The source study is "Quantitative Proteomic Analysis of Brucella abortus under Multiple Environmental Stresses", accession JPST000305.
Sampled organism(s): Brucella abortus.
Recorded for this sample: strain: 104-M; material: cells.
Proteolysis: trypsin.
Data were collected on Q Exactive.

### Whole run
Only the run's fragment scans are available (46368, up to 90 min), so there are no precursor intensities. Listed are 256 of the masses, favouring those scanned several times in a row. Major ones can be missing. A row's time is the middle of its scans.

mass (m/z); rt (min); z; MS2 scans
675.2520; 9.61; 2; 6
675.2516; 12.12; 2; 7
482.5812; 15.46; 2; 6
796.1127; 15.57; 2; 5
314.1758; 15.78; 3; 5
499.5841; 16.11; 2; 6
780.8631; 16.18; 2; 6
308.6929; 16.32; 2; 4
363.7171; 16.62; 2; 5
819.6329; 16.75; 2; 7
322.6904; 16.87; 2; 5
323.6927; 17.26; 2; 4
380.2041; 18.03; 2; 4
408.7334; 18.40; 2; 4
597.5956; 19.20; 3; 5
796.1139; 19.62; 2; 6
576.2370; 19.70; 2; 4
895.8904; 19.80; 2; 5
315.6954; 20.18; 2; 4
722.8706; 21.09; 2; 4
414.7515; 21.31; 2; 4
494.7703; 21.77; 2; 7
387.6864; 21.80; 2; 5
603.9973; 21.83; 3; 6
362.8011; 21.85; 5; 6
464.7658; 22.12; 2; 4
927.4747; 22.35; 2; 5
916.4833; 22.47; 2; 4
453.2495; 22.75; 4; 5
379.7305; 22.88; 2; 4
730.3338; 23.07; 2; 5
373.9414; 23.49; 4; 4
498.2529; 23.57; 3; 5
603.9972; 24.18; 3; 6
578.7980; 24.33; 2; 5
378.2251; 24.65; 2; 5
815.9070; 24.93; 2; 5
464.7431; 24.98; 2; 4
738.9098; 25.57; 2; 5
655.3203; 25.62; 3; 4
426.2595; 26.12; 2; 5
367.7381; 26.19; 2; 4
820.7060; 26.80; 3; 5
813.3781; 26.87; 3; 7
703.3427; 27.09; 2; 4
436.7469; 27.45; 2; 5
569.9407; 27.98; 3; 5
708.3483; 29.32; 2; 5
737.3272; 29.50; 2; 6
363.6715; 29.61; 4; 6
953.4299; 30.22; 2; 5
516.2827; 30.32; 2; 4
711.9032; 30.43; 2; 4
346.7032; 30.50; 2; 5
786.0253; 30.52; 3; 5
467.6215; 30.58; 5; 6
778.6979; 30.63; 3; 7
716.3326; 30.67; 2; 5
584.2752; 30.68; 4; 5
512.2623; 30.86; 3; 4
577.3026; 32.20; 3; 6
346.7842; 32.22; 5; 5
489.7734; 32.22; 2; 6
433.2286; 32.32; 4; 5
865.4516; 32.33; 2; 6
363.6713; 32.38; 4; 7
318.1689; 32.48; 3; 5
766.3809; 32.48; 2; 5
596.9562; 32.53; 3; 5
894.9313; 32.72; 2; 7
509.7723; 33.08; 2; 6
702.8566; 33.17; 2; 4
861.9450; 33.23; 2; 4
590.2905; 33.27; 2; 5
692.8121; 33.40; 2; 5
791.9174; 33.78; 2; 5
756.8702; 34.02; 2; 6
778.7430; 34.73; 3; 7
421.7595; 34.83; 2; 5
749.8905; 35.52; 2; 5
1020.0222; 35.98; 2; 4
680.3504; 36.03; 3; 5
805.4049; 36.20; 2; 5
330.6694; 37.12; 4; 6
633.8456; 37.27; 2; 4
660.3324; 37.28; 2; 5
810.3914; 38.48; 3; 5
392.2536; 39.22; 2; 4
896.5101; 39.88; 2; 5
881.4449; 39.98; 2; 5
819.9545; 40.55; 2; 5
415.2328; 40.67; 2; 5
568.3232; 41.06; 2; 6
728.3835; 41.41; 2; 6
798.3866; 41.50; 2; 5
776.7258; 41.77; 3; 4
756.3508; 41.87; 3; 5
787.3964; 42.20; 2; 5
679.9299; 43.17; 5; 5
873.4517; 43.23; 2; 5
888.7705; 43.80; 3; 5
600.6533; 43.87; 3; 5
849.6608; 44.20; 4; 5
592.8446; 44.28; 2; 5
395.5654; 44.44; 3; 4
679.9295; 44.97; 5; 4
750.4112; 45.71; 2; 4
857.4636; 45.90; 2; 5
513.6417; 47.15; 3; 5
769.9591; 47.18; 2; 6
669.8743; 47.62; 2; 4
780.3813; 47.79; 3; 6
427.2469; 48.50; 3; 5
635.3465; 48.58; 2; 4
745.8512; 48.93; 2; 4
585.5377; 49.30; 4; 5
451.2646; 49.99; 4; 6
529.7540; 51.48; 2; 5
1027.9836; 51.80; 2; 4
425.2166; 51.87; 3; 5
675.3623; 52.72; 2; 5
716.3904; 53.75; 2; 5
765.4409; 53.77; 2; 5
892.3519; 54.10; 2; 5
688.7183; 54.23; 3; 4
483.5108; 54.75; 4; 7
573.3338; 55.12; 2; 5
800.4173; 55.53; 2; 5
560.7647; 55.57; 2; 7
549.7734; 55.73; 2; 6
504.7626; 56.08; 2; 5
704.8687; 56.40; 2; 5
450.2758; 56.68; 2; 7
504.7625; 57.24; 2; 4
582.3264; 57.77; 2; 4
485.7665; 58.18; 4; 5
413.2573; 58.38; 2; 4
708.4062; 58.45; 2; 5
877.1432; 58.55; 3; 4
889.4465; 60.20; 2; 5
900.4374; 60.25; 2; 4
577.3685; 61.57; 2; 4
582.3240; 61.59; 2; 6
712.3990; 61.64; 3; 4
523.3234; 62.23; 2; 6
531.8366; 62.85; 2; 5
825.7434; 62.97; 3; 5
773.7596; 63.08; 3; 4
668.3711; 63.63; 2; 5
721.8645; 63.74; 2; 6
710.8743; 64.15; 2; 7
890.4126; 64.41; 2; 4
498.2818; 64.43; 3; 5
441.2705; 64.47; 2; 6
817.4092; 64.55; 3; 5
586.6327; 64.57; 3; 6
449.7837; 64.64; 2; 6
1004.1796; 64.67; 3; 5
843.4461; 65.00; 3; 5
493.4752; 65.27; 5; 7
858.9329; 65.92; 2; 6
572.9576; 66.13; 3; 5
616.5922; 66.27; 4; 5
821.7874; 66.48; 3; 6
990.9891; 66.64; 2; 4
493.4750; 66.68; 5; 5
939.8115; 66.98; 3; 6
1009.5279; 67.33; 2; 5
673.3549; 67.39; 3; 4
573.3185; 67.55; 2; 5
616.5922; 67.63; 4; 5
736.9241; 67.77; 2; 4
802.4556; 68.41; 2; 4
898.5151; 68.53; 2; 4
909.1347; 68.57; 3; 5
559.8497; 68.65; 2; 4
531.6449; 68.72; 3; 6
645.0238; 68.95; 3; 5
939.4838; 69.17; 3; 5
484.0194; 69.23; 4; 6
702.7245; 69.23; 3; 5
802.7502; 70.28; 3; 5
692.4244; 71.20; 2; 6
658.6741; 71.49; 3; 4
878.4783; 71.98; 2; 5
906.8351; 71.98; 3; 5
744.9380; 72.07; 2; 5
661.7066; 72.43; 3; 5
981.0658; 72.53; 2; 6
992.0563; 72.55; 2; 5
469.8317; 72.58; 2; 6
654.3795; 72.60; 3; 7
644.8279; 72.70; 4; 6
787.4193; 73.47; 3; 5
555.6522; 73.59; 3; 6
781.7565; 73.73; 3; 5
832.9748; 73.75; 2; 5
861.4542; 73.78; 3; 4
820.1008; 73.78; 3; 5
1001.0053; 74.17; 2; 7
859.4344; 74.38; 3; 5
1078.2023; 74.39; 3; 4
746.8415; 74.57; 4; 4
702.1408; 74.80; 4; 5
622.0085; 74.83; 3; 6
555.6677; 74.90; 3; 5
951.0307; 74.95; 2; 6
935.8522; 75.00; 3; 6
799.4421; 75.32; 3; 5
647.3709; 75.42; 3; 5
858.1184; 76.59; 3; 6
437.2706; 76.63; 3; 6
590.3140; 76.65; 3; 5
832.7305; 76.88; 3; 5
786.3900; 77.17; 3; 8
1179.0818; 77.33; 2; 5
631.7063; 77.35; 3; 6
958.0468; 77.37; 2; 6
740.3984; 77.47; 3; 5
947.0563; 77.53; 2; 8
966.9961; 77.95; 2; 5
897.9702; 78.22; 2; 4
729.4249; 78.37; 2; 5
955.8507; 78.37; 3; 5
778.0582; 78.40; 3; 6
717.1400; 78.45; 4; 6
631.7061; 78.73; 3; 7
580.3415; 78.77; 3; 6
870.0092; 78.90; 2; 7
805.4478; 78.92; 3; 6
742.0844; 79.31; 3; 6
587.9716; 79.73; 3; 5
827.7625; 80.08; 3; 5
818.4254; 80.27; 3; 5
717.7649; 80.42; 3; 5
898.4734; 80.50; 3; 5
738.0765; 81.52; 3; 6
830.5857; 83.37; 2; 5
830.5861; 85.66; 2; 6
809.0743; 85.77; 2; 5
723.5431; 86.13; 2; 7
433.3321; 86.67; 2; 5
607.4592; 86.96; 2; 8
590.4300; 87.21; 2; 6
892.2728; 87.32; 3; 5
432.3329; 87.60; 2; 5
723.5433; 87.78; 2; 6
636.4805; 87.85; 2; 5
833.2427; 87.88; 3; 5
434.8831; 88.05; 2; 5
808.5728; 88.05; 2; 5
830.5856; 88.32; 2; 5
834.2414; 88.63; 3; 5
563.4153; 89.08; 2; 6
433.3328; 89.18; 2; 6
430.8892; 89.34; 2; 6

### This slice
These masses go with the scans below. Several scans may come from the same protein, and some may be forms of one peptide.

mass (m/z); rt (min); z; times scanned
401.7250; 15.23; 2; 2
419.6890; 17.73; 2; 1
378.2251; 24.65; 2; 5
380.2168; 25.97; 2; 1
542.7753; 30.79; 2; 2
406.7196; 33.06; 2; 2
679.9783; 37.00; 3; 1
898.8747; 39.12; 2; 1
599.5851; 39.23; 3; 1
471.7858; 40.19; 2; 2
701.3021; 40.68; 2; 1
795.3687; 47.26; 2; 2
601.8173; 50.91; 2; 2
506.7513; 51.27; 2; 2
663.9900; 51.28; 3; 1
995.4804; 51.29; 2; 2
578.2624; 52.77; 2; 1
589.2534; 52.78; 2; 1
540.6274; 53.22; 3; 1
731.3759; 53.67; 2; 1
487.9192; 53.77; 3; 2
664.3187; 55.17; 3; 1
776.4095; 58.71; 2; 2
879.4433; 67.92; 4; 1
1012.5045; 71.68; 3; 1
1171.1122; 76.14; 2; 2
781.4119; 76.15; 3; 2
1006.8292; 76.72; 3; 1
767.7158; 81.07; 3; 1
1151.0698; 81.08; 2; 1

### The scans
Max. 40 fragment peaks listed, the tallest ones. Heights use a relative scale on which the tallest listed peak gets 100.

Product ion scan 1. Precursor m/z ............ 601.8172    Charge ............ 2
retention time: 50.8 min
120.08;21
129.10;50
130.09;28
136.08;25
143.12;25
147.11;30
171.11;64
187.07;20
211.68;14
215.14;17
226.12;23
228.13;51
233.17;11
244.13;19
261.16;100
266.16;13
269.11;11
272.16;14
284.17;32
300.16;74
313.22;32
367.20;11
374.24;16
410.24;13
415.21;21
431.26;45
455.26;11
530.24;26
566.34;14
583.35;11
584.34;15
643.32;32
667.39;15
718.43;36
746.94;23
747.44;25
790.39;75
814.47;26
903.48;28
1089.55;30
Matched peaks:
  147.11 y1
  284.17 y2
  415.21 y3
  530.24 y4
  643.32 y5
  790.39 y6
  903.48 y7
  1089.55 y9
  171.11 b2
  300.16 b3
  129.10 y1-H2O
  130.09 y1-NH3
  266.16 y2-H2O
  143.12 a2
  272.16 a3
  187.07 GE internal
  269.11 MH internal
  374.24 IFI internal
  120.08 F immonium
Proposed sequence: LGEIFIDMHK
Match probability: 0.99
From: Vitamin B12-dependent ribonucleotide reductase (BruAb1_1048, Q57D87)

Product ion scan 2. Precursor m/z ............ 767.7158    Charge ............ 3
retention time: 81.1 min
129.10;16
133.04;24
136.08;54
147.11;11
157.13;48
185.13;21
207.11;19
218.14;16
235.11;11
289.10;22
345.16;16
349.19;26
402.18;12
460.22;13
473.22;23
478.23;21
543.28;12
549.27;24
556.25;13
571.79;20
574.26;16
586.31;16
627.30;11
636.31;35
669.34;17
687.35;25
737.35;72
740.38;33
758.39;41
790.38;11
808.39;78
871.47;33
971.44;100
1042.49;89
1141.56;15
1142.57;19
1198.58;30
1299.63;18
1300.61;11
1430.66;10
Matched peaks:
  147.11 y1
  349.19 y3
  478.23 y4
  549.27 y5
  636.31 y6
  737.35 y7
  808.39 y8
  971.44 y9
  1042.49 y10
  1141.56 y11
  1198.58 y12
  1299.63 y13
  1430.66 y14
  185.13 b2
  345.16 b3
  402.18 b4
  473.22 b5
  586.31 b6
  687.35 b7
  758.39 b8
  871.47 b9
  129.10 y1-H2O
  460.22 y4-H2O
  790.38 y8-H2O
  669.34 b7-H2O
  740.38 b8-H2O
  1142.57 b12-H2O
  157.13 a2
  207.11 AY-CO internal
  235.11 AY internal
  289.10 C(cam)GA internal
  133.04 C(cam) immonium
  136.08 Y immonium
Proposed sequence: AIC(cam)GALTAIMTGVAYATSAEMAK
Match probability: 0.99
From: Vitamin B12-dependent ribonucleotide reductase (BruAb1_1048, Q57D87)

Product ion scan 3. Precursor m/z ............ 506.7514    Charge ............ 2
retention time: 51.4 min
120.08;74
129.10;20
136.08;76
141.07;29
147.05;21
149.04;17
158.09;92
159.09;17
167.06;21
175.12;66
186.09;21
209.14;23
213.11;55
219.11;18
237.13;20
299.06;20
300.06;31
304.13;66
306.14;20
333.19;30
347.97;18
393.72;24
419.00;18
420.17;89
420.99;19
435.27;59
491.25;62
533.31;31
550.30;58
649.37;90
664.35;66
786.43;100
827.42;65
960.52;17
Matched peaks:
  333.19 y2
  533.31 y4
  664.35 y5
  827.42 y6
  186.09 b2
  129.10 y1-H2O
  158.09 a2
  136.08 Y immonium
  159.09 W immonium
Proposed sequence: NAYMLSWK
Match probability: 0.98
From: Vitamin B12-dependent ribonucleotide reductase (BruAb1_1048, Q57D87)

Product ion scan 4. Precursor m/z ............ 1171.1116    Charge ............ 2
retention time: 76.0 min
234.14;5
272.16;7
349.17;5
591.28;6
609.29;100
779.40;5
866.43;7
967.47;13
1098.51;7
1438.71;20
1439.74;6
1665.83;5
Matched peaks:
  234.14 y2
  349.17 y3
  609.29 y5
  779.40 y7
  866.43 y8
  967.47 y9
  1098.51 y10
  1438.71 y14
  1665.83 y16
  272.16 b3
  591.28 y5-H2O
Proposed sequence: TLGLGYANIGGLLMTSGIPYDSK
Match probability: 0.90
From: Vitamin B12-dependent ribonucleotide reductase (BruAb1_1048, Q57D87)

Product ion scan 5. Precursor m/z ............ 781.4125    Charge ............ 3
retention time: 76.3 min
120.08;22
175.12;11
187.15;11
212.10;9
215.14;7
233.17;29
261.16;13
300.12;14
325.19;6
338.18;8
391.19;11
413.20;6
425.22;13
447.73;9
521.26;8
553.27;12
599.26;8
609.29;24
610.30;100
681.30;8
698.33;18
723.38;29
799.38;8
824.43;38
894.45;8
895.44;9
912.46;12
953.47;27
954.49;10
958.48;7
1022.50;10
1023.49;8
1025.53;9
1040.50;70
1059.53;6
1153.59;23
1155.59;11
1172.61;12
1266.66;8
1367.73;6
Matched peaks:
  609.29 y5
  215.14 b2
  824.43 y16-H2O^2
  187.15 a2
  610.30 y5 iso1
Proposed sequence: TLGLGYANIGGLLMTSGIPYDSK via the M+1 peak
Match probability: 0.35
From: Vitamin B12-dependent ribonucleotide reductase (BruAb1_1048, Q57D87), if the peptide is right

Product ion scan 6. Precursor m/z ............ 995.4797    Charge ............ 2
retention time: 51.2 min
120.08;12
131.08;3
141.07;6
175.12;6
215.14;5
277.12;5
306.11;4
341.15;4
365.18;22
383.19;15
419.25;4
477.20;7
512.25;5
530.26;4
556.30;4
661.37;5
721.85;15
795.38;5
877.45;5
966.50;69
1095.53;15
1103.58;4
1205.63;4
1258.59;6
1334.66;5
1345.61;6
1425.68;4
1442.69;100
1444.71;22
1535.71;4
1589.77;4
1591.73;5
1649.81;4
Matched peaks:
  175.12 y1
  419.25 y3
  556.30 y4
  966.50 y8
  1095.53 y9
  1258.59 y10
  1345.61 y11
  1442.69 y12
  721.85 y12^2
  1589.77 y13
  795.38 y13^2
  1425.68 y12-NH3
  383.19 b4-H2O
  530.26 b5-H2O
  215.14 a2
  341.15 EPN internal
  477.20 PSYE internal
  120.08 F immonium
Proposed sequence: ELGTFPSYEPNAQHMLR
Match probability: 0.99
From: Vitamin B12-dependent ribonucleotide reductase (BruAb1_1048, Q57D87)

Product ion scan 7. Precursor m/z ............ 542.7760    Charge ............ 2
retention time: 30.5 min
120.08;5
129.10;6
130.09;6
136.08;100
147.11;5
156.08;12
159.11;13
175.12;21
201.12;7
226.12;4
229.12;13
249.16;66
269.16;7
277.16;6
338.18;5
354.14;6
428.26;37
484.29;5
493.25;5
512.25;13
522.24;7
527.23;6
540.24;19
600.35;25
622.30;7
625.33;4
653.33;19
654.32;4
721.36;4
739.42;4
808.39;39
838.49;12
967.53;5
Matched peaks:
  156.08 y1
  269.16 y2
  493.25 y4
  622.30 y5
  721.36 y6
  808.39 y7
  277.16 b2
  249.16 a2
  201.12 LS internal
  229.12 VE internal
  338.18 SHI internal
  354.14 ESH internal
  136.08 Y immonium
Proposed sequence: YLSVESHIH
Match probability: 0.99
From: Vitamin B12-dependent ribonucleotide reductase (BruAb1_1048, Q57D87)

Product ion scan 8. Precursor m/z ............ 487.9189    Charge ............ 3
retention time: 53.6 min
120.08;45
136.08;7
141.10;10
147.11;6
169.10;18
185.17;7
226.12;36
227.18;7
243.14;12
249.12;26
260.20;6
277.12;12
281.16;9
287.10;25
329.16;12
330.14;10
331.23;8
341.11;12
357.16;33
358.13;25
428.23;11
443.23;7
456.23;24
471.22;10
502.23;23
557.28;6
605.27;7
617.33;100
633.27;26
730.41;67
Matched peaks:
  147.11 y1
  260.20 y2
  331.23 y3
  617.33 y6
  730.41 y7
  277.12 b2
  502.23 b5
  633.27 b6
  249.12 a2
  141.10 PA-CO internal
  169.10 PA internal
  226.12 PAG internal
  287.10 GND internal
  357.16 PAGM internal
  358.13 GNDA internal
  456.23 PAGMV internal
  120.08 F immonium
Proposed sequence: FEPAGMVIGNDAIK
Match probability: 0.99
From: Vitamin B12-dependent ribonucleotide reductase (BruAb1_1048, Q57D87)

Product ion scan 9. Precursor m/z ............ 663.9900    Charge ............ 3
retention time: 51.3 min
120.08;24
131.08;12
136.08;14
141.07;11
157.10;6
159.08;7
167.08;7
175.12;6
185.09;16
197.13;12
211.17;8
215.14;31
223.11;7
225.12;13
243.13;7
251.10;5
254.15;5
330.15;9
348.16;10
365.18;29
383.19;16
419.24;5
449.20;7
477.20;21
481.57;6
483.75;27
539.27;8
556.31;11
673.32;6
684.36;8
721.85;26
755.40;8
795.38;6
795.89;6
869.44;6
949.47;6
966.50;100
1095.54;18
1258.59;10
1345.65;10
The same neutral mass as scan 6, at another charge and at about the same time. The peaks in common include scan 6's y1, y3, y4, y8, y9, y10, y12^2 and y13^2.
Matched peaks:
  175.12 y1
  419.24 y3
  556.31 y4
  684.36 y5
  755.40 y6
  869.44 y7
  966.50 y8
  483.75 y8^2
  1095.54 y9
  1258.59 y10
  1345.65 y11
  673.32 y11^2
  721.85 y12^2
  795.38 y13^2
  243.13 b2
  539.27 y4-NH3
  949.47 y8-NH3
  225.12 b2-H2O
  383.19 b4-H2O
  215.14 a2
  131.08 GT-CO internal
  141.07 GT-H2O internal
  157.10 PS-CO internal
  159.08 GT internal
  167.08 PS-H2O internal
  185.09 PS internal
  223.11 SY-CO internal
  251.10 SY internal
  330.15 PSY-H2O internal
  348.16 PSY internal
  477.20 PSYE internal
  120.08 F immonium
  136.08 Y immonium
  795.89 y13^2 iso1
Proposed sequence: ELGTFPSYEPNAQHMLR
Match probability: 0.99
From: Vitamin B12-dependent ribonucleotide reductase (BruAb1_1048, Q57D87)

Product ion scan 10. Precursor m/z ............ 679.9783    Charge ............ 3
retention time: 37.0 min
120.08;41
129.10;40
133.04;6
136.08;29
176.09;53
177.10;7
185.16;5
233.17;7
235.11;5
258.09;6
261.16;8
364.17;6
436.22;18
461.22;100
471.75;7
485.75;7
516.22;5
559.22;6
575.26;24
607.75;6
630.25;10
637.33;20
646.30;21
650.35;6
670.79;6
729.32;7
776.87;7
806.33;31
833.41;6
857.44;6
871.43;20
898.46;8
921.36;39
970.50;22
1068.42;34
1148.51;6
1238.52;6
Matched peaks:
  364.17 y3
  461.22 y4
  575.26 y5
  646.30 y6
  806.33 y7
  921.36 y8
  1068.42 y9
  1238.52 y11
  637.33 b5
  871.43 b7
  436.22 b7^2
  970.50 b8
  485.75 b8^2
  129.10 y1-H2O
  235.11 YA internal
  258.09 PC(cam) internal
  559.22 EEHY internal
  120.08 F immonium
  133.04 C(cam) immonium
  136.08 Y immonium
Proposed sequence: LKEEHYAVFDC(cam)ANPC(cam)GK
Match probability: 0.99
From: Vitamin B12-dependent ribonucleotide reductase (BruAb1_1048, Q57D87)

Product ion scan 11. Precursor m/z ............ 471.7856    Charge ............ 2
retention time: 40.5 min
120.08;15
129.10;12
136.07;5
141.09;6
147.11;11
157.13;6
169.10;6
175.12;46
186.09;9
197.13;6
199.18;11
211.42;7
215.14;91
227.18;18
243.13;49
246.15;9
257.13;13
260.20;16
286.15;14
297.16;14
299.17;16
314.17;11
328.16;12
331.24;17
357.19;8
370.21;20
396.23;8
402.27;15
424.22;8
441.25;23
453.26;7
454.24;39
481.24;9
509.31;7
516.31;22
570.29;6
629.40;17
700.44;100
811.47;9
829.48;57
Matched peaks:
  147.11 y1
  260.20 y2
  331.24 y3
  402.27 y4
  516.31 y5
  629.40 y6
  700.44 y7
  829.48 y8
  243.13 b2
  314.17 b3
  129.10 y1-H2O
  811.47 y8-H2O
  215.14 a2
  186.09 NA internal
  257.13 NAA internal
  299.17 ALN internal
  370.21 ALNA internal
Proposed sequence: IEALNAALK
Match probability: 0.99
From: Vitamin B12-dependent ribonucleotide reductase (BruAb1_1048, Q57D87)

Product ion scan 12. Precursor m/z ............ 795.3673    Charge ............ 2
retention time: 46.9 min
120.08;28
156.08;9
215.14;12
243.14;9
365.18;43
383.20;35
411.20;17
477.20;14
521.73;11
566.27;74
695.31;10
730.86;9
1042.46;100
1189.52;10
Compared with scan 6, the neutral mass is about 400.22 Da lighter. Shifted by that mass, divided by the ion's charge: scan 6's y4 to 156.08 (y1 here), y8 to 566.27 (y5 here), y9 to 695.31 (y6 here), y12 to 1042.46 (y9 here), y12^2 to 521.73 (y9^2 here).
Matched peaks:
  156.08 y1
  566.27 y5
  695.31 y6
  1042.46 y9
  521.73 y9^2
  1189.52 y10
  730.86 y13^2
  243.14 b2
  383.20 b4-H2O
  215.14 a2
  411.20 PNAQ internal
  477.20 PSYE internal
  120.08 F immonium
Proposed sequence: ELGTFPSYEPNAQH
Match probability: 0.99
From: Vitamin B12-dependent ribonucleotide reductase (BruAb1_1048, Q57D87)

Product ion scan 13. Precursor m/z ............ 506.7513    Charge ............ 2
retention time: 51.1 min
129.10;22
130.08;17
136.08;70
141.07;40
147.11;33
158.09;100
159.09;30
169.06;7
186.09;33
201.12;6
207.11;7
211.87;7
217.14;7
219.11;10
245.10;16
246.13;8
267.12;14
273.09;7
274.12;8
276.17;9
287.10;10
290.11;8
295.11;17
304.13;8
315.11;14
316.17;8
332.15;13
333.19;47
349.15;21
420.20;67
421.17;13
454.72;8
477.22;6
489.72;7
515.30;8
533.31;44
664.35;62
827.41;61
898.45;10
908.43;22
The same precursor as scan 3 and at about the same time. The peaks in common include that scan's b2, y2, y4, y5 and y6.
Matched peaks:
  333.19 y2
  533.31 y4
  664.35 y5
  827.41 y6
  898.45 y7
  186.09 b2
  349.15 b3
  129.10 y1-H2O
  130.08 y1-NH3
  316.17 y2-NH3
  515.30 y4-H2O
  169.06 b2-NH3
  158.09 a2
  201.12 LS internal
  246.13 SW-CO internal
  267.12 YM-CO internal
  274.12 SW internal
  295.11 YM internal
  136.08 Y immonium
  159.09 W immonium
Proposed sequence: NAYMLSWK
Match probability: 0.99
From: Vitamin B12-dependent ribonucleotide reductase (BruAb1_1048, Q57D87)

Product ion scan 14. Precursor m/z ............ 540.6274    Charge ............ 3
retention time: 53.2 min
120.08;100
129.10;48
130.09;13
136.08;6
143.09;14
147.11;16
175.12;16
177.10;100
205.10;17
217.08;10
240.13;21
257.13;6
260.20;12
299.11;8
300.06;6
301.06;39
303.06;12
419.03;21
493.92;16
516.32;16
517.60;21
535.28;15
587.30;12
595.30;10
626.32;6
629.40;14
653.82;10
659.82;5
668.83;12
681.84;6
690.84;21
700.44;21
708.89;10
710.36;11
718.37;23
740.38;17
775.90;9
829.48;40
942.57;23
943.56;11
Relative to scan 11, the neutral mass is about 677.30 Da heavier. Shared peaks include scan 11's y1, y2, y5, y6, y7 and y8.
Matched peaks:
  147.11 y1
  260.20 y2
  516.32 y5
  629.40 y6
  700.44 y7
  829.48 y8
  942.57 y9
  205.10 b2
  129.10 y1-H2O
  130.09 y1-NH3
  177.10 a2
  217.08 TD internal
  257.13 NAA internal
  120.08 F immonium
Proposed sequence: GFTDEKIEALNAALK
Match probability: 0.99
From: Vitamin B12-dependent ribonucleotide reductase (BruAb1_1048, Q57D87)

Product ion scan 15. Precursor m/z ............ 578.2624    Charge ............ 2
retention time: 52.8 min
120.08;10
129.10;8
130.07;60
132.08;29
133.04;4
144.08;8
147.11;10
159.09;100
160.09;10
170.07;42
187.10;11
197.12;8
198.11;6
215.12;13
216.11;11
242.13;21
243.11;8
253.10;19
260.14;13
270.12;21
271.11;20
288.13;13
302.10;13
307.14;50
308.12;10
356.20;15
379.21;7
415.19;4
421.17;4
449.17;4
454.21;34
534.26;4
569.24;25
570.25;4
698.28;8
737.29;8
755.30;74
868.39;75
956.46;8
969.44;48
Matched peaks:
  147.11 y1
  307.14 y2
  454.21 y3
  569.24 y4
  698.28 y5
  755.30 y6
  868.39 y7
  969.44 y8
  288.13 b2
  129.10 y1-H2O
  737.29 y6-H2O
  270.12 b2-H2O
  260.14 a2
  302.10 GED internal
  415.19 LGED internal
  449.17 GEDF internal
  120.08 F immonium
  133.04 C(cam) immonium
  159.09 W immonium
Proposed sequence: WTLGEDFC(cam)K
Match probability: 0.99
From: Vitamin B12-dependent ribonucleotide reductase (BruAb1_1048, Q57D87)

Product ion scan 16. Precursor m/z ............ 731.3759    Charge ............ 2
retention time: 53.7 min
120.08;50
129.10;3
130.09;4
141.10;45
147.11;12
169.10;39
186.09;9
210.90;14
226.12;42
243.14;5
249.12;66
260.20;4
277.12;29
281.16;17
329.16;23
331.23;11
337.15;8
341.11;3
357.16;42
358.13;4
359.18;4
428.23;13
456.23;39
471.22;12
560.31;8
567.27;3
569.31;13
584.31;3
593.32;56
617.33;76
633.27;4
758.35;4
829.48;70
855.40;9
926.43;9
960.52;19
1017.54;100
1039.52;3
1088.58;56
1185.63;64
Same neutral mass as scan 8, in a different charge state and at about the same time. Shared peaks include that scan's b2, b6, y1, y2, y3 and y6.
Matched peaks:
  147.11 y1
  260.20 y2
  331.23 y3
  560.31 y5
  617.33 y6
  829.48 y8
  960.52 y9
  1017.54 y10
  1088.58 y11
  1185.63 y12
  593.32 y12^2
  277.12 b2
  633.27 b6
  129.10 y1-H2O
  130.09 y1-NH3
  249.12 a2
  141.10 PA-CO internal
  169.10 PA internal
  226.12 PAG internal
  357.16 PAGM internal
  359.18 AGMV internal
  456.23 PAGMV internal
  569.31 PAGMVI internal
  120.08 F immonium
Proposed sequence: FEPAGMVIGNDAIK
Match probability: 0.99
From: Vitamin B12-dependent ribonucleotide reductase (BruAb1_1048, Q57D87)

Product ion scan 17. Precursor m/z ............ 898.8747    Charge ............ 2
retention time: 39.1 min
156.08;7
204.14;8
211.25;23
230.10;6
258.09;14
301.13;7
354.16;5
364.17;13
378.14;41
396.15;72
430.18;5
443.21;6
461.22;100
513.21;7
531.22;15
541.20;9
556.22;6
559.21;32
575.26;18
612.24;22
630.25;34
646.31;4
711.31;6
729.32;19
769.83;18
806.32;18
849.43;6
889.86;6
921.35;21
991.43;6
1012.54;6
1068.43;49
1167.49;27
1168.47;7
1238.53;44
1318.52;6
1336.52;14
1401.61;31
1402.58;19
Against scan 10, this peptide measures about 241.18 Da lighter. Shared peaks include scan 10's y3, y4, y5, y7, y8, y9 and y11. Moved by the same mass: scan 10's b5 to 396.15 (b3 here), b7 to 630.25 (b5 here), b8 to 729.32 (b6 here).
Matched peaks:
  204.14 y2
  364.17 y3
  461.22 y4
  575.26 y5
  806.32 y7
  921.35 y8
  1068.43 y9
  1167.49 y10
  1238.53 y11
  1401.61 y12
  769.83 y13^2
  396.15 b3
  559.21 b4
  630.25 b5
  729.32 b6
  1336.52 b11
  443.21 y4-H2O
  378.14 b3-H2O
  541.20 b4-H2O
  612.24 b5-H2O
  711.31 b6-H2O
  1318.52 b11-H2O
  531.22 a4
  889.86 prec-H2O^2
  230.10 PC(cam)-CO internal
  258.09 PC(cam) internal
  301.13 HY internal
Proposed sequence: EEHYAVFDC(cam)ANPC(cam)GK
Match probability: 0.99
From: Vitamin B12-dependent ribonucleotide reductase (BruAb1_1048, Q57D87)

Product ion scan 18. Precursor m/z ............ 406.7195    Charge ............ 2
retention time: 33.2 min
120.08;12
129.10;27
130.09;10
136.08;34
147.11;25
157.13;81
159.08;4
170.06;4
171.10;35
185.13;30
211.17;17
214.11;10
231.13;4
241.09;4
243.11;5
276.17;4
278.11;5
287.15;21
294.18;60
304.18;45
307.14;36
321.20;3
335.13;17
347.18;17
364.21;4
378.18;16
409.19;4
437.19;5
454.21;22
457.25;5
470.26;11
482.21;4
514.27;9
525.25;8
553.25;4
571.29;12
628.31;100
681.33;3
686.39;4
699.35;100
Matched peaks:
  147.11 y1
  294.18 y2
  457.25 y3
  514.27 y4
  571.29 y5
  628.31 y6
  699.35 y7
  185.13 b2
  129.10 y1-H2O
  130.09 y1-NH3
  276.17 y2-H2O
  157.13 a2
  243.11 AGGG internal
  278.11 GGY internal
  335.13 GGGY internal
  120.08 F immonium
  136.08 Y immonium
Proposed sequence: LAGGGYFK
Match probability: 0.99
From: Vitamin B12-dependent ribonucleotide reductase (BruAb1_1048, Q57D87)

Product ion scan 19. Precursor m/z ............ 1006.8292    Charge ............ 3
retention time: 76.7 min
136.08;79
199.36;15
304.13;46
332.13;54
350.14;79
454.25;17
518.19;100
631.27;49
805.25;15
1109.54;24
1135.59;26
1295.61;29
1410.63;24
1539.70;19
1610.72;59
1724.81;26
Matched peaks:
  454.25 y4
  1135.59 y10
  1295.61 y11
  1410.63 y12
  1539.70 y13
  1610.72 y14
  1109.54 y20^2
  332.13 b3
  518.19 b5
  631.27 b6
  304.13 a3
  350.14 GYE internal
  136.08 Y immonium
Proposed sequence: (pyro)-QGYEGLAVNPVALIAEDC(cam)PDQDLIAHAR
Match probability: 0.90
From: Vitamin B12-dependent ribonucleotide reductase (BruAb1_1048, Q57D87)

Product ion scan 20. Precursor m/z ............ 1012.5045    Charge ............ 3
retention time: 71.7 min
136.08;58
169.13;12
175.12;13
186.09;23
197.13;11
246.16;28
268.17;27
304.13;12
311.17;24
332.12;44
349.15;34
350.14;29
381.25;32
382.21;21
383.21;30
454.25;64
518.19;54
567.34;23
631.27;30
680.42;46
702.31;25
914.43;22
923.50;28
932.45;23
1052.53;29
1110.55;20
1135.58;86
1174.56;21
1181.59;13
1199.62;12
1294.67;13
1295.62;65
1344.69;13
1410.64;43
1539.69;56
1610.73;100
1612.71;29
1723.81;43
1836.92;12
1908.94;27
Compared with scan 19, this peptide measures about 17.03 Da heavier. The peaks in common include that scan's y4, y10, y11, y12, y13 and y14. Moved by the same mass: scan 19's b3 to 349.15.
Matched peaks:
  175.12 y1
  246.16 y2
  383.21 y3
  454.25 y4
  567.34 y5
  680.42 y6
  923.50 y8
  1135.58 y10
  1295.62 y11
  1410.64 y12
  1539.69 y13
  1610.73 y14
  1723.81 y15
  1836.92 y16
  1052.53 y19^2
  186.09 b2
  349.15 b3
  932.45 b9
  1199.62 b12
  332.12 b3-NH3
  518.19 b5-NH3
  631.27 b6-NH3
  702.31 b7-NH3
  914.43 b9-H2O
  1110.55 b11-H2O
  1181.59 b12-H2O
  1294.67 b13-H2O
  169.13 PV-CO internal
  197.13 PV internal
  268.17 PVA internal
  311.17 VNP internal
  350.14 GYE internal
  381.25 PVAL internal
  382.21 AVNP internal
  136.08 Y immonium
Proposed sequence: QGYEGLAVNPVALIAEDC(cam)PDQDLIAHAR
Match probability: 0.99
From: Vitamin B12-dependent ribonucleotide reductase (BruAb1_1048, Q57D87)

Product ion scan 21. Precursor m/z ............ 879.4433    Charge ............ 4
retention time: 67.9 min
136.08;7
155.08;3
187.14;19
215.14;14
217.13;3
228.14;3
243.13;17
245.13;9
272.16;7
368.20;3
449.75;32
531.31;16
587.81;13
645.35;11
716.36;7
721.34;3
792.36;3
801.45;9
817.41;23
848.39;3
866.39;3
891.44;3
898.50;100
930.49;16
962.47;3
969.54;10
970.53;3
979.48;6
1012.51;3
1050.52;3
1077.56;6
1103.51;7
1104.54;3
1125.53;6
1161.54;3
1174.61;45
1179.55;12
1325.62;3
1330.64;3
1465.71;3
Matched peaks:
  531.31 y5
  645.35 y6
  801.45 y8
  898.50 y9
  449.75 y9^2
  969.54 y10
  930.49 y19^2
  215.14 b2
  272.16 b3
  866.39 b8
  979.48 b9
  1050.52 b10
  1179.55 b11
  848.39 b8-H2O
  1161.54 b11-H2O
  187.14 a2
  155.08 PG internal
  228.14 NL internal
  243.13 EI internal
  368.20 PGVN internal
  136.08 Y immonium
Proposed sequence: TLGYSESQIAEIEAYAVGHGNLNQAPGVNPSSLK
Match probability: 0.90
From: Vitamin B12-dependent ribonucleotide reductase (BruAb1_1048, Q57D87)

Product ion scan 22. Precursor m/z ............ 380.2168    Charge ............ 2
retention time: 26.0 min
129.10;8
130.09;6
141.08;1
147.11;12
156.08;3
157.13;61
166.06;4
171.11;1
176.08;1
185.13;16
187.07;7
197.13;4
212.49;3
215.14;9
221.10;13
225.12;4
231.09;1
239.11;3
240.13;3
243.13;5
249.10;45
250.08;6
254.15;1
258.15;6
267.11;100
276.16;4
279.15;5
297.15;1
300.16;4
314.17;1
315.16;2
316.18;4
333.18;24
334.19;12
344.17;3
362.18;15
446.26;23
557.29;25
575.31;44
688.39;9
Matched peaks:
  147.11 y1
  276.16 y2
  333.18 y3
  446.26 y4
  575.31 y5
  688.39 y6
  185.13 b2
  314.17 b3
  129.10 y1-H2O
  130.09 y1-NH3
  258.15 y2-H2O
  315.16 y3-H2O
  557.29 y5-H2O
  157.13 a2
  171.11 LG internal
  187.07 GE internal
  215.14 LE-CO internal
  225.12 LE-H2O internal
  243.13 LE internal
  300.16 ELG internal
Proposed sequence: ALELGEK
Match probability: 0.99
From: Vitamin B12-dependent ribonucleotide reductase (BruAb1_1048, Q57D87)

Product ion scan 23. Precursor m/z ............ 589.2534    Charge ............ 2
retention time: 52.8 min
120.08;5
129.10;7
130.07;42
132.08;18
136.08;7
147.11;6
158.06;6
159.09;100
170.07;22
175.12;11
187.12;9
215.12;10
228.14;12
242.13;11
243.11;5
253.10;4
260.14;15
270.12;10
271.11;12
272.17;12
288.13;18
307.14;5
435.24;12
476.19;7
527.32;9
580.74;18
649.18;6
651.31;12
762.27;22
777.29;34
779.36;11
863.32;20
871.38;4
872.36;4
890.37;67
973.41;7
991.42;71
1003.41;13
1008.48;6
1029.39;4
Against scan 15, the neutral mass is about 21.98 Da heavier. The peaks in common include that scan's b2, y1 and y2. Moved by the same mass: scan 15's y6 to 777.29, y7 to 890.37, y8 to 991.42.
Matched peaks:
  147.11 y1
  307.14 y2
  777.29 y6
  890.37 y7
  991.42 y8
  288.13 b2
  129.10 y1-H2O
  872.36 y7-H2O
  973.41 y8-H2O
  270.12 b2-H2O
  260.14 a2
  580.74 prec-NH3^2
  120.08 F immonium
  159.09 W immonium
Proposed sequence: WTLGEDFC(cam)K, carrying a sodium ion in place of a proton (+21.982 Da) at an undetermined site
Match probability: 0.90
From: Vitamin B12-dependent ribonucleotide reductase (BruAb1_1048, Q57D87)

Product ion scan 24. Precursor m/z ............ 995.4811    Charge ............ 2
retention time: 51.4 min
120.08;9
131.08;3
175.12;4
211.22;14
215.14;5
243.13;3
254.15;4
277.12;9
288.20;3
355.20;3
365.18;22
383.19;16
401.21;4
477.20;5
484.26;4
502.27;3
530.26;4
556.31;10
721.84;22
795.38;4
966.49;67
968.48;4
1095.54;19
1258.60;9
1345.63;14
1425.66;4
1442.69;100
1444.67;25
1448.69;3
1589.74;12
The same neutral mass as scan 9, in a different charge state and at about the same time. The peaks in common include scan 9's y1, y4, y8, y9, y10, y11, y12^2 and y13^2.
Matched peaks:
  175.12 y1
  288.20 y2
  556.31 y4
  966.49 y8
  1095.54 y9
  1258.60 y10
  1345.63 y11
  1442.69 y12
  721.84 y12^2
  1589.74 y13
  795.38 y13^2
  243.13 b2
  401.21 b4
  1425.66 y12-NH3
  383.19 b4-H2O
  530.26 b5-H2O
  215.14 a2
  477.20 PSYE internal
  120.08 F immonium
Proposed sequence: ELGTFPSYEPNAQHMLR
Match probability: 0.99
From: Vitamin B12-dependent ribonucleotide reductase (BruAb1_1048, Q57D87)

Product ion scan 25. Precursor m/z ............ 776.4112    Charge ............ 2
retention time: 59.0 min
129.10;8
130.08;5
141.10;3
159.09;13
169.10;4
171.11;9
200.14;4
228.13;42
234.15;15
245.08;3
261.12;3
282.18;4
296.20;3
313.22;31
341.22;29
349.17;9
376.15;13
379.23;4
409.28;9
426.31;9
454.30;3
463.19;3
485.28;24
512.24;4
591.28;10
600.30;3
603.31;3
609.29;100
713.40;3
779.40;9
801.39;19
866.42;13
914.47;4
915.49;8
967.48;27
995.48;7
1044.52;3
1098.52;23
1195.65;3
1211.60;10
Against scan 4, this peptide measures about 789.40 Da lighter. Recurring here: scan 4's y2, y3, y5, y7, y8, y9 and y10.
Matched peaks:
  234.15 y2
  349.17 y3
  512.24 y4
  609.29 y5
  779.40 y7
  866.42 y8
  967.48 y9
  1098.52 y10
  1211.60 y11
  171.11 b2
  228.13 b3
  341.22 b4
  454.30 b5
  129.10 y1-H2O
  591.28 y5-H2O
  200.14 a3
  313.22 a4
  426.31 a5
  261.12 PY internal
  376.15 PYD internal
  463.19 PYDS internal
Proposed sequence: IGGLLMTSGIPYDSK
Match probability: 0.99
From: Vitamin B12-dependent ribonucleotide reductase (BruAb1_1048, Q57D87)

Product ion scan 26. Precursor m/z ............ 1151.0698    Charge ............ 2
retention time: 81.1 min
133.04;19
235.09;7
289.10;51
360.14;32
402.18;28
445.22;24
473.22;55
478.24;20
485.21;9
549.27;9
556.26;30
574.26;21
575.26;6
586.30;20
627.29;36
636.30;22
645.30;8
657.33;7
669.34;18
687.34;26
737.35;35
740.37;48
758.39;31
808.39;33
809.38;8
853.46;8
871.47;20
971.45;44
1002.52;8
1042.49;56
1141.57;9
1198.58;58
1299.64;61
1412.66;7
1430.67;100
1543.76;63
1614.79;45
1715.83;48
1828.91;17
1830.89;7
Same neutral mass as scan 2, in a different charge state and at about the same time. Shared peaks include that scan's y7, y8, y9, y10, y11, y12, y13 and y14.
Matched peaks:
  478.24 y4
  549.27 y5
  636.30 y6
  737.35 y7
  808.39 y8
  971.45 y9
  1042.49 y10
  1141.57 y11
  1198.58 y12
  1299.64 y13
  1430.67 y14
  1543.76 y15
  1614.79 y16
  1715.83 y17
  1828.91 y18
  402.18 b4
  473.22 b5
  586.30 b6
  687.34 b7
  758.39 b8
  871.47 b9
  1002.52 b10
  1412.66 y14-H2O
  669.34 b7-H2O
  740.37 b8-H2O
  853.46 b9-H2O
  445.22 a5
  289.10 C(cam)GA internal
  133.04 C(cam) immonium
Proposed sequence: AIC(cam)GALTAIMTGVAYATSAEMAK
Match probability: 0.99
From: Vitamin B12-dependent ribonucleotide reductase (BruAb1_1048, Q57D87)

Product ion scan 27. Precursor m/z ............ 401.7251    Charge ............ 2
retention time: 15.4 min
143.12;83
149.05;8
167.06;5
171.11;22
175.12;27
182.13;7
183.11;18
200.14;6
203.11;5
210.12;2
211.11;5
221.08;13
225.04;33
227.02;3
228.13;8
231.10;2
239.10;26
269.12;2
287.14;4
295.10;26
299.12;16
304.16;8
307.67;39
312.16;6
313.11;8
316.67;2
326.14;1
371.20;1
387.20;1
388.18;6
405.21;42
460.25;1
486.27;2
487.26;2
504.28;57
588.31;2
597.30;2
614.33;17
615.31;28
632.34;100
Matched peaks:
  175.12 y1
  304.16 y2
  405.21 y3
  504.28 y4
  632.34 y5
  316.67 y5^2
  171.11 b2
  287.14 y2-NH3
  387.20 y3-H2O
  388.18 y3-NH3
  486.27 y4-H2O
  487.26 y4-NH3
  614.33 y5-H2O
  615.31 y5-NH3
  307.67 y5-H2O^2
  143.12 a2
  200.14 VQ-CO internal
  228.13 VQ internal
  231.10 TE internal
Proposed sequence: AVQVTER
Match probability: 0.99
From: Vitamin B12-dependent ribonucleotide reductase (BruAb1_1048, Q57D87)

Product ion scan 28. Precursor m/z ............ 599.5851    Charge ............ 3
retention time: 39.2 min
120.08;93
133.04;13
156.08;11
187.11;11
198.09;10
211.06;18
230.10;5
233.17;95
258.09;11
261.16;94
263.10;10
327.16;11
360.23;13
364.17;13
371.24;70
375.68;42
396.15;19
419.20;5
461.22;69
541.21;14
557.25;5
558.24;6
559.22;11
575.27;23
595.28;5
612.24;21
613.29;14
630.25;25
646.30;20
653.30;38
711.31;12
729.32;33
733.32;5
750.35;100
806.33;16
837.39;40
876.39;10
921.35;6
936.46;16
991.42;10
The same neutral mass as scan 17, in a different charge state and at about the same time. Recurring here: scan 17's b4, b5, b6, y3, y4, y5, y7 and y8.
Matched peaks:
  364.17 y3
  461.22 y4
  575.27 y5
  646.30 y6
  806.33 y7
  921.35 y8
  396.15 b3
  559.22 b4
  630.25 b5
  729.32 b6
  876.39 b7
  991.42 b8
  187.11 y2-NH3
  558.24 y5-NH3
  541.21 b4-H2O
  612.24 b5-H2O
  711.31 b6-H2O
  120.08 F immonium
  133.04 C(cam) immonium
Proposed sequence: EEHYAVFDC(cam)ANPC(cam)GK
Match probability: 0.99
From: Vitamin B12-dependent ribonucleotide reductase (BruAb1_1048, Q57D87)

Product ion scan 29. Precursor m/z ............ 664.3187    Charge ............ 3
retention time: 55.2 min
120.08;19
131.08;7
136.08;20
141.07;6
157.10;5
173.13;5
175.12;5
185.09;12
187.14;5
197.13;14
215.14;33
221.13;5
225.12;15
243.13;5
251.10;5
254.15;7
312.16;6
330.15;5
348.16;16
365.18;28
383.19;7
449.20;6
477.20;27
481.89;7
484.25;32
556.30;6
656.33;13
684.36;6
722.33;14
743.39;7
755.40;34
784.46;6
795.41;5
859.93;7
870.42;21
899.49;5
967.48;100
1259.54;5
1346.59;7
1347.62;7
Compared with scan 9, this peptide measures about 0.99 Da heavier. Shared peaks include scan 9's b2, y1, y4, y5 and y6. Moved by the same mass, divided by the ion's charge: that scan's y7 to 870.42, y8 to 967.48, y8^2 to 484.25, y12^2 to 722.33.
Matched peaks:
  175.12 y1
  556.30 y4
  684.36 y5
  755.40 y6
  870.42 y7
  967.48 y8
  484.25 y8^2
  1346.59 y11
  722.33 y12^2
  243.13 b2
  225.12 b2-H2O
  383.19 b4-H2O
  215.14 a2
  157.10 PS-CO internal
  185.09 PS internal
  251.10 SY internal
  330.15 PSY-H2O internal
  348.16 PSY internal
  477.20 PSYE internal
  120.08 F immonium
  136.08 Y immonium
Proposed sequence: ELGTFPSYEPN(deam)AQHMLR
Match probability: 0.99
From: Vitamin B12-dependent ribonucleotide reductase (BruAb1_1048, Q57D87)

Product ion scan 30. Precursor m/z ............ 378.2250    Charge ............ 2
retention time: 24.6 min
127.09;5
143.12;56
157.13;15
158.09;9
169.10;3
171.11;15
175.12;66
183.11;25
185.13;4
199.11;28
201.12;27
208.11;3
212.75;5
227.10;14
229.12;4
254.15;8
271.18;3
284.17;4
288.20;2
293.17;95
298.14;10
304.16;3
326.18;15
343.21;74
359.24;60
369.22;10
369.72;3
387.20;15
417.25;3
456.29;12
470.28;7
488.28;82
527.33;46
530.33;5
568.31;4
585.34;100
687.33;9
Matched peaks:
  175.12 y1
  288.20 y2
  359.24 y3
  488.28 y4
  585.34 y5
  293.17 y5^2
  171.11 b2
  158.09 y1-NH3
  271.18 y2-NH3
  470.28 y4-H2O
  568.31 y5-NH3
  284.17 y5-H2O^2
  143.12 a2
  369.22 prec-H2O^2
  369.72 prec-NH3^2
  157.13 AL-CO internal
  185.13 AL internal
  199.11 PE-CO internal
  227.10 PE internal
  298.14 PEA internal
Proposed sequence: AVPEALR
Match probability: 0.99
From: Vitamin B12-dependent ribonucleotide reductase (BruAb1_1048, Q57D87)

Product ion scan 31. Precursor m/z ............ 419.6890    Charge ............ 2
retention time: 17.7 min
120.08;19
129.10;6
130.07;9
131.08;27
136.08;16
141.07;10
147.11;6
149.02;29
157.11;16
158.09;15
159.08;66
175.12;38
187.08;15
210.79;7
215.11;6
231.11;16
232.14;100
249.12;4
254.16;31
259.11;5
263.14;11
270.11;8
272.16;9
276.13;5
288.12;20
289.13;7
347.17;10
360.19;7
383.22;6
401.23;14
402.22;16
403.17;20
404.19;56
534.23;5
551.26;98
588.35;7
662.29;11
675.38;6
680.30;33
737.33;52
Matched peaks:
  175.12 y1
  232.14 y2
  347.17 y3
  404.19 y4
  551.26 y5
  276.13 y5^2
  680.30 y6
  737.33 y7
  159.08 b2
  288.12 b3
  157.11 y1-H2O
  158.09 y1-NH3
  215.11 y2-NH3
  534.23 y5-NH3
  662.29 y6-H2O
  141.07 b2-H2O
  270.11 b3-H2O
  131.08 a2
  120.08 F immonium
Proposed sequence: TGEFGDGR
Match probability: 0.99
From: Vitamin B12-dependent ribonucleotide reductase (BruAb1_1048, Q57D87)

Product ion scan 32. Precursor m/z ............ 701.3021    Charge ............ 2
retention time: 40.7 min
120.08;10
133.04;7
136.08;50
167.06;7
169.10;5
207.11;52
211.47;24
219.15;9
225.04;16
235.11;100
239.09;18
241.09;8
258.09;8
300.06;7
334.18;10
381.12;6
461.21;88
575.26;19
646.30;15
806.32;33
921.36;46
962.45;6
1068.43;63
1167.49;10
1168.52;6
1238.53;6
Compared with scan 28, the neutral mass is about 395.14 Da lighter. The peaks in common include that scan's y4, y5, y6, y7 and y8. Shifted by that mass: scan 28's b5 to 235.11 (b2 here), b6 to 334.18 (b3 here).
Matched peaks:
  461.21 y4
  575.26 y5
  646.30 y6
  806.32 y7
  921.36 y8
  1068.43 y9
  1167.49 y10
  1238.53 y11
  235.11 b2
  334.18 b3
  207.11 a2
  258.09 PC(cam) internal
  120.08 F immonium
  133.04 C(cam) immonium
  136.08 Y immonium
Proposed sequence: YAVFDC(cam)ANPC(cam)GK
Match probability: 0.99
From: Vitamin B12-dependent ribonucleotide reductase (BruAb1_1048, Q57D87)

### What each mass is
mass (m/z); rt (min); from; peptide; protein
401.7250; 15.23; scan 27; AVQVTER; Vitamin B12-dependent ribonucleotide reductase (Q57D87)
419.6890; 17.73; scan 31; TGEFGDGR; Vitamin B12-dependent ribonucleotide reductase (Q57D87)
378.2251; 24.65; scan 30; AVPEALR; Vitamin B12-dependent ribonucleotide reductase (Q57D87)
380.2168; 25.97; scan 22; ALELGEK; Vitamin B12-dependent ribonucleotide reductase (Q57D87)
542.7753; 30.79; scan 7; YLSVESHIH; Vitamin B12-dependent ribonucleotide reductase (Q57D87)
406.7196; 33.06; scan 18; LAGGGYFK; Vitamin B12-dependent ribonucleotide reductase (Q57D87)
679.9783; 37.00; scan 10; LKEEHYAVFDC(cam)ANPC(cam)GK; Vitamin B12-dependent ribonucleotide reductase (Q57D87)
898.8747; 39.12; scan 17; EEHYAVFDC(cam)ANPC(cam)GK; Vitamin B12-dependent ribonucleotide reductase (Q57D87)
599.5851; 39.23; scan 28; EEHYAVFDC(cam)ANPC(cam)GK; Vitamin B12-dependent ribonucleotide reductase (Q57D87)
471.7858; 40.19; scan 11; IEALNAALK; Vitamin B12-dependent ribonucleotide reductase (Q57D87)
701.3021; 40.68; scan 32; YAVFDC(cam)ANPC(cam)GK; Vitamin B12-dependent ribonucleotide reductase (Q57D87)
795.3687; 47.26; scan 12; ELGTFPSYEPNAQH; Vitamin B12-dependent ribonucleotide reductase (Q57D87)
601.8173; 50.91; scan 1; LGEIFIDMHK; Vitamin B12-dependent ribonucleotide reductase (Q57D87)
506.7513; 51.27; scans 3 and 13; NAYMLSWK; Vitamin B12-dependent ribonucleotide reductase (Q57D87)
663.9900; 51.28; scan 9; ELGTFPSYEPNAQHMLR; Vitamin B12-dependent ribonucleotide reductase (Q57D87)
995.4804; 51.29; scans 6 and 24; ELGTFPSYEPNAQHMLR; Vitamin B12-dependent ribonucleotide reductase (Q57D87)
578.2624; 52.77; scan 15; WTLGEDFC(cam)K; Vitamin B12-dependent ribonucleotide reductase (Q57D87)
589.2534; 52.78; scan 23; WTLGEDFC(cam)K plus a sodium ion in place of a proton (+21.982 Da), site not determined; Vitamin B12-dependent ribonucleotide reductase (Q57D87)
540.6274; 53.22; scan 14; GFTDEKIEALNAALK; Vitamin B12-dependent ribonucleotide reductase (Q57D87)
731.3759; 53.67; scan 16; FEPAGMVIGNDAIK; Vitamin B12-dependent ribonucleotide reductase (Q57D87)
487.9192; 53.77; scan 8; FEPAGMVIGNDAIK; Vitamin B12-dependent ribonucleotide reductase (Q57D87)
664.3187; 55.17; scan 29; ELGTFPSYEPN(deam)AQHMLR; Vitamin B12-dependent ribonucleotide reductase (Q57D87)
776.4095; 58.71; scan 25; IGGLLMTSGIPYDSK; Vitamin B12-dependent ribonucleotide reductase (Q57D87)
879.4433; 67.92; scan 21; TLGYSESQIAEIEAYAVGHGNLNQAPGVNPSSLK; Vitamin B12-dependent ribonucleotide reductase (Q57D87)
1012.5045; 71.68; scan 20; QGYEGLAVNPVALIAEDC(cam)PDQDLIAHAR; Vitamin B12-dependent ribonucleotide reductase (Q57D87)
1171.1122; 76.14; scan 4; TLGLGYANIGGLLMTSGIPYDSK; Vitamin B12-dependent ribonucleotide reductase (Q57D87)
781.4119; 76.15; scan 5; TLGLGYANIGGLLMTSGIPYDSK via the M+1 peak (only a guess); Vitamin B12-dependent ribonucleotide reductase (Q57D87), if the peptide is right
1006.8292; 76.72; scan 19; (pyro)-QGYEGLAVNPVALIAEDC(cam)PDQDLIAHAR; Vitamin B12-dependent ribonucleotide reductase (Q57D87)
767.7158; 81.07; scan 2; AIC(cam)GALTAIMTGVAYATSAEMAK; Vitamin B12-dependent ribonucleotide reductase (Q57D87)
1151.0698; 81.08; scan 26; AIC(cam)GALTAIMTGVAYATSAEMAK; Vitamin B12-dependent ribonucleotide reductase (Q57D87)

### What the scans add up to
- Scans 1, 2, 3, 4, 6, 7, 8, 9, 10, 11, 12, 13, 14, 15, 16, 17, 18, 19, 20, 21, 22, 23, 24, 25, 26, 27, 28, 29, 30, 31 and 32: 22 peptides of Vitamin B12-dependent ribonucleotide reductase (BruAb1_1048, Q57D87). These scans cover residues 546-568, 572-611, 625-652, 658-664, 704-711, 716-756, 759-773, 785-793, 840-856, 861-869, 899-906, 952-958, 992-1009 and 1047-1060 of its 1260 residues. Scan 5 may belong here too.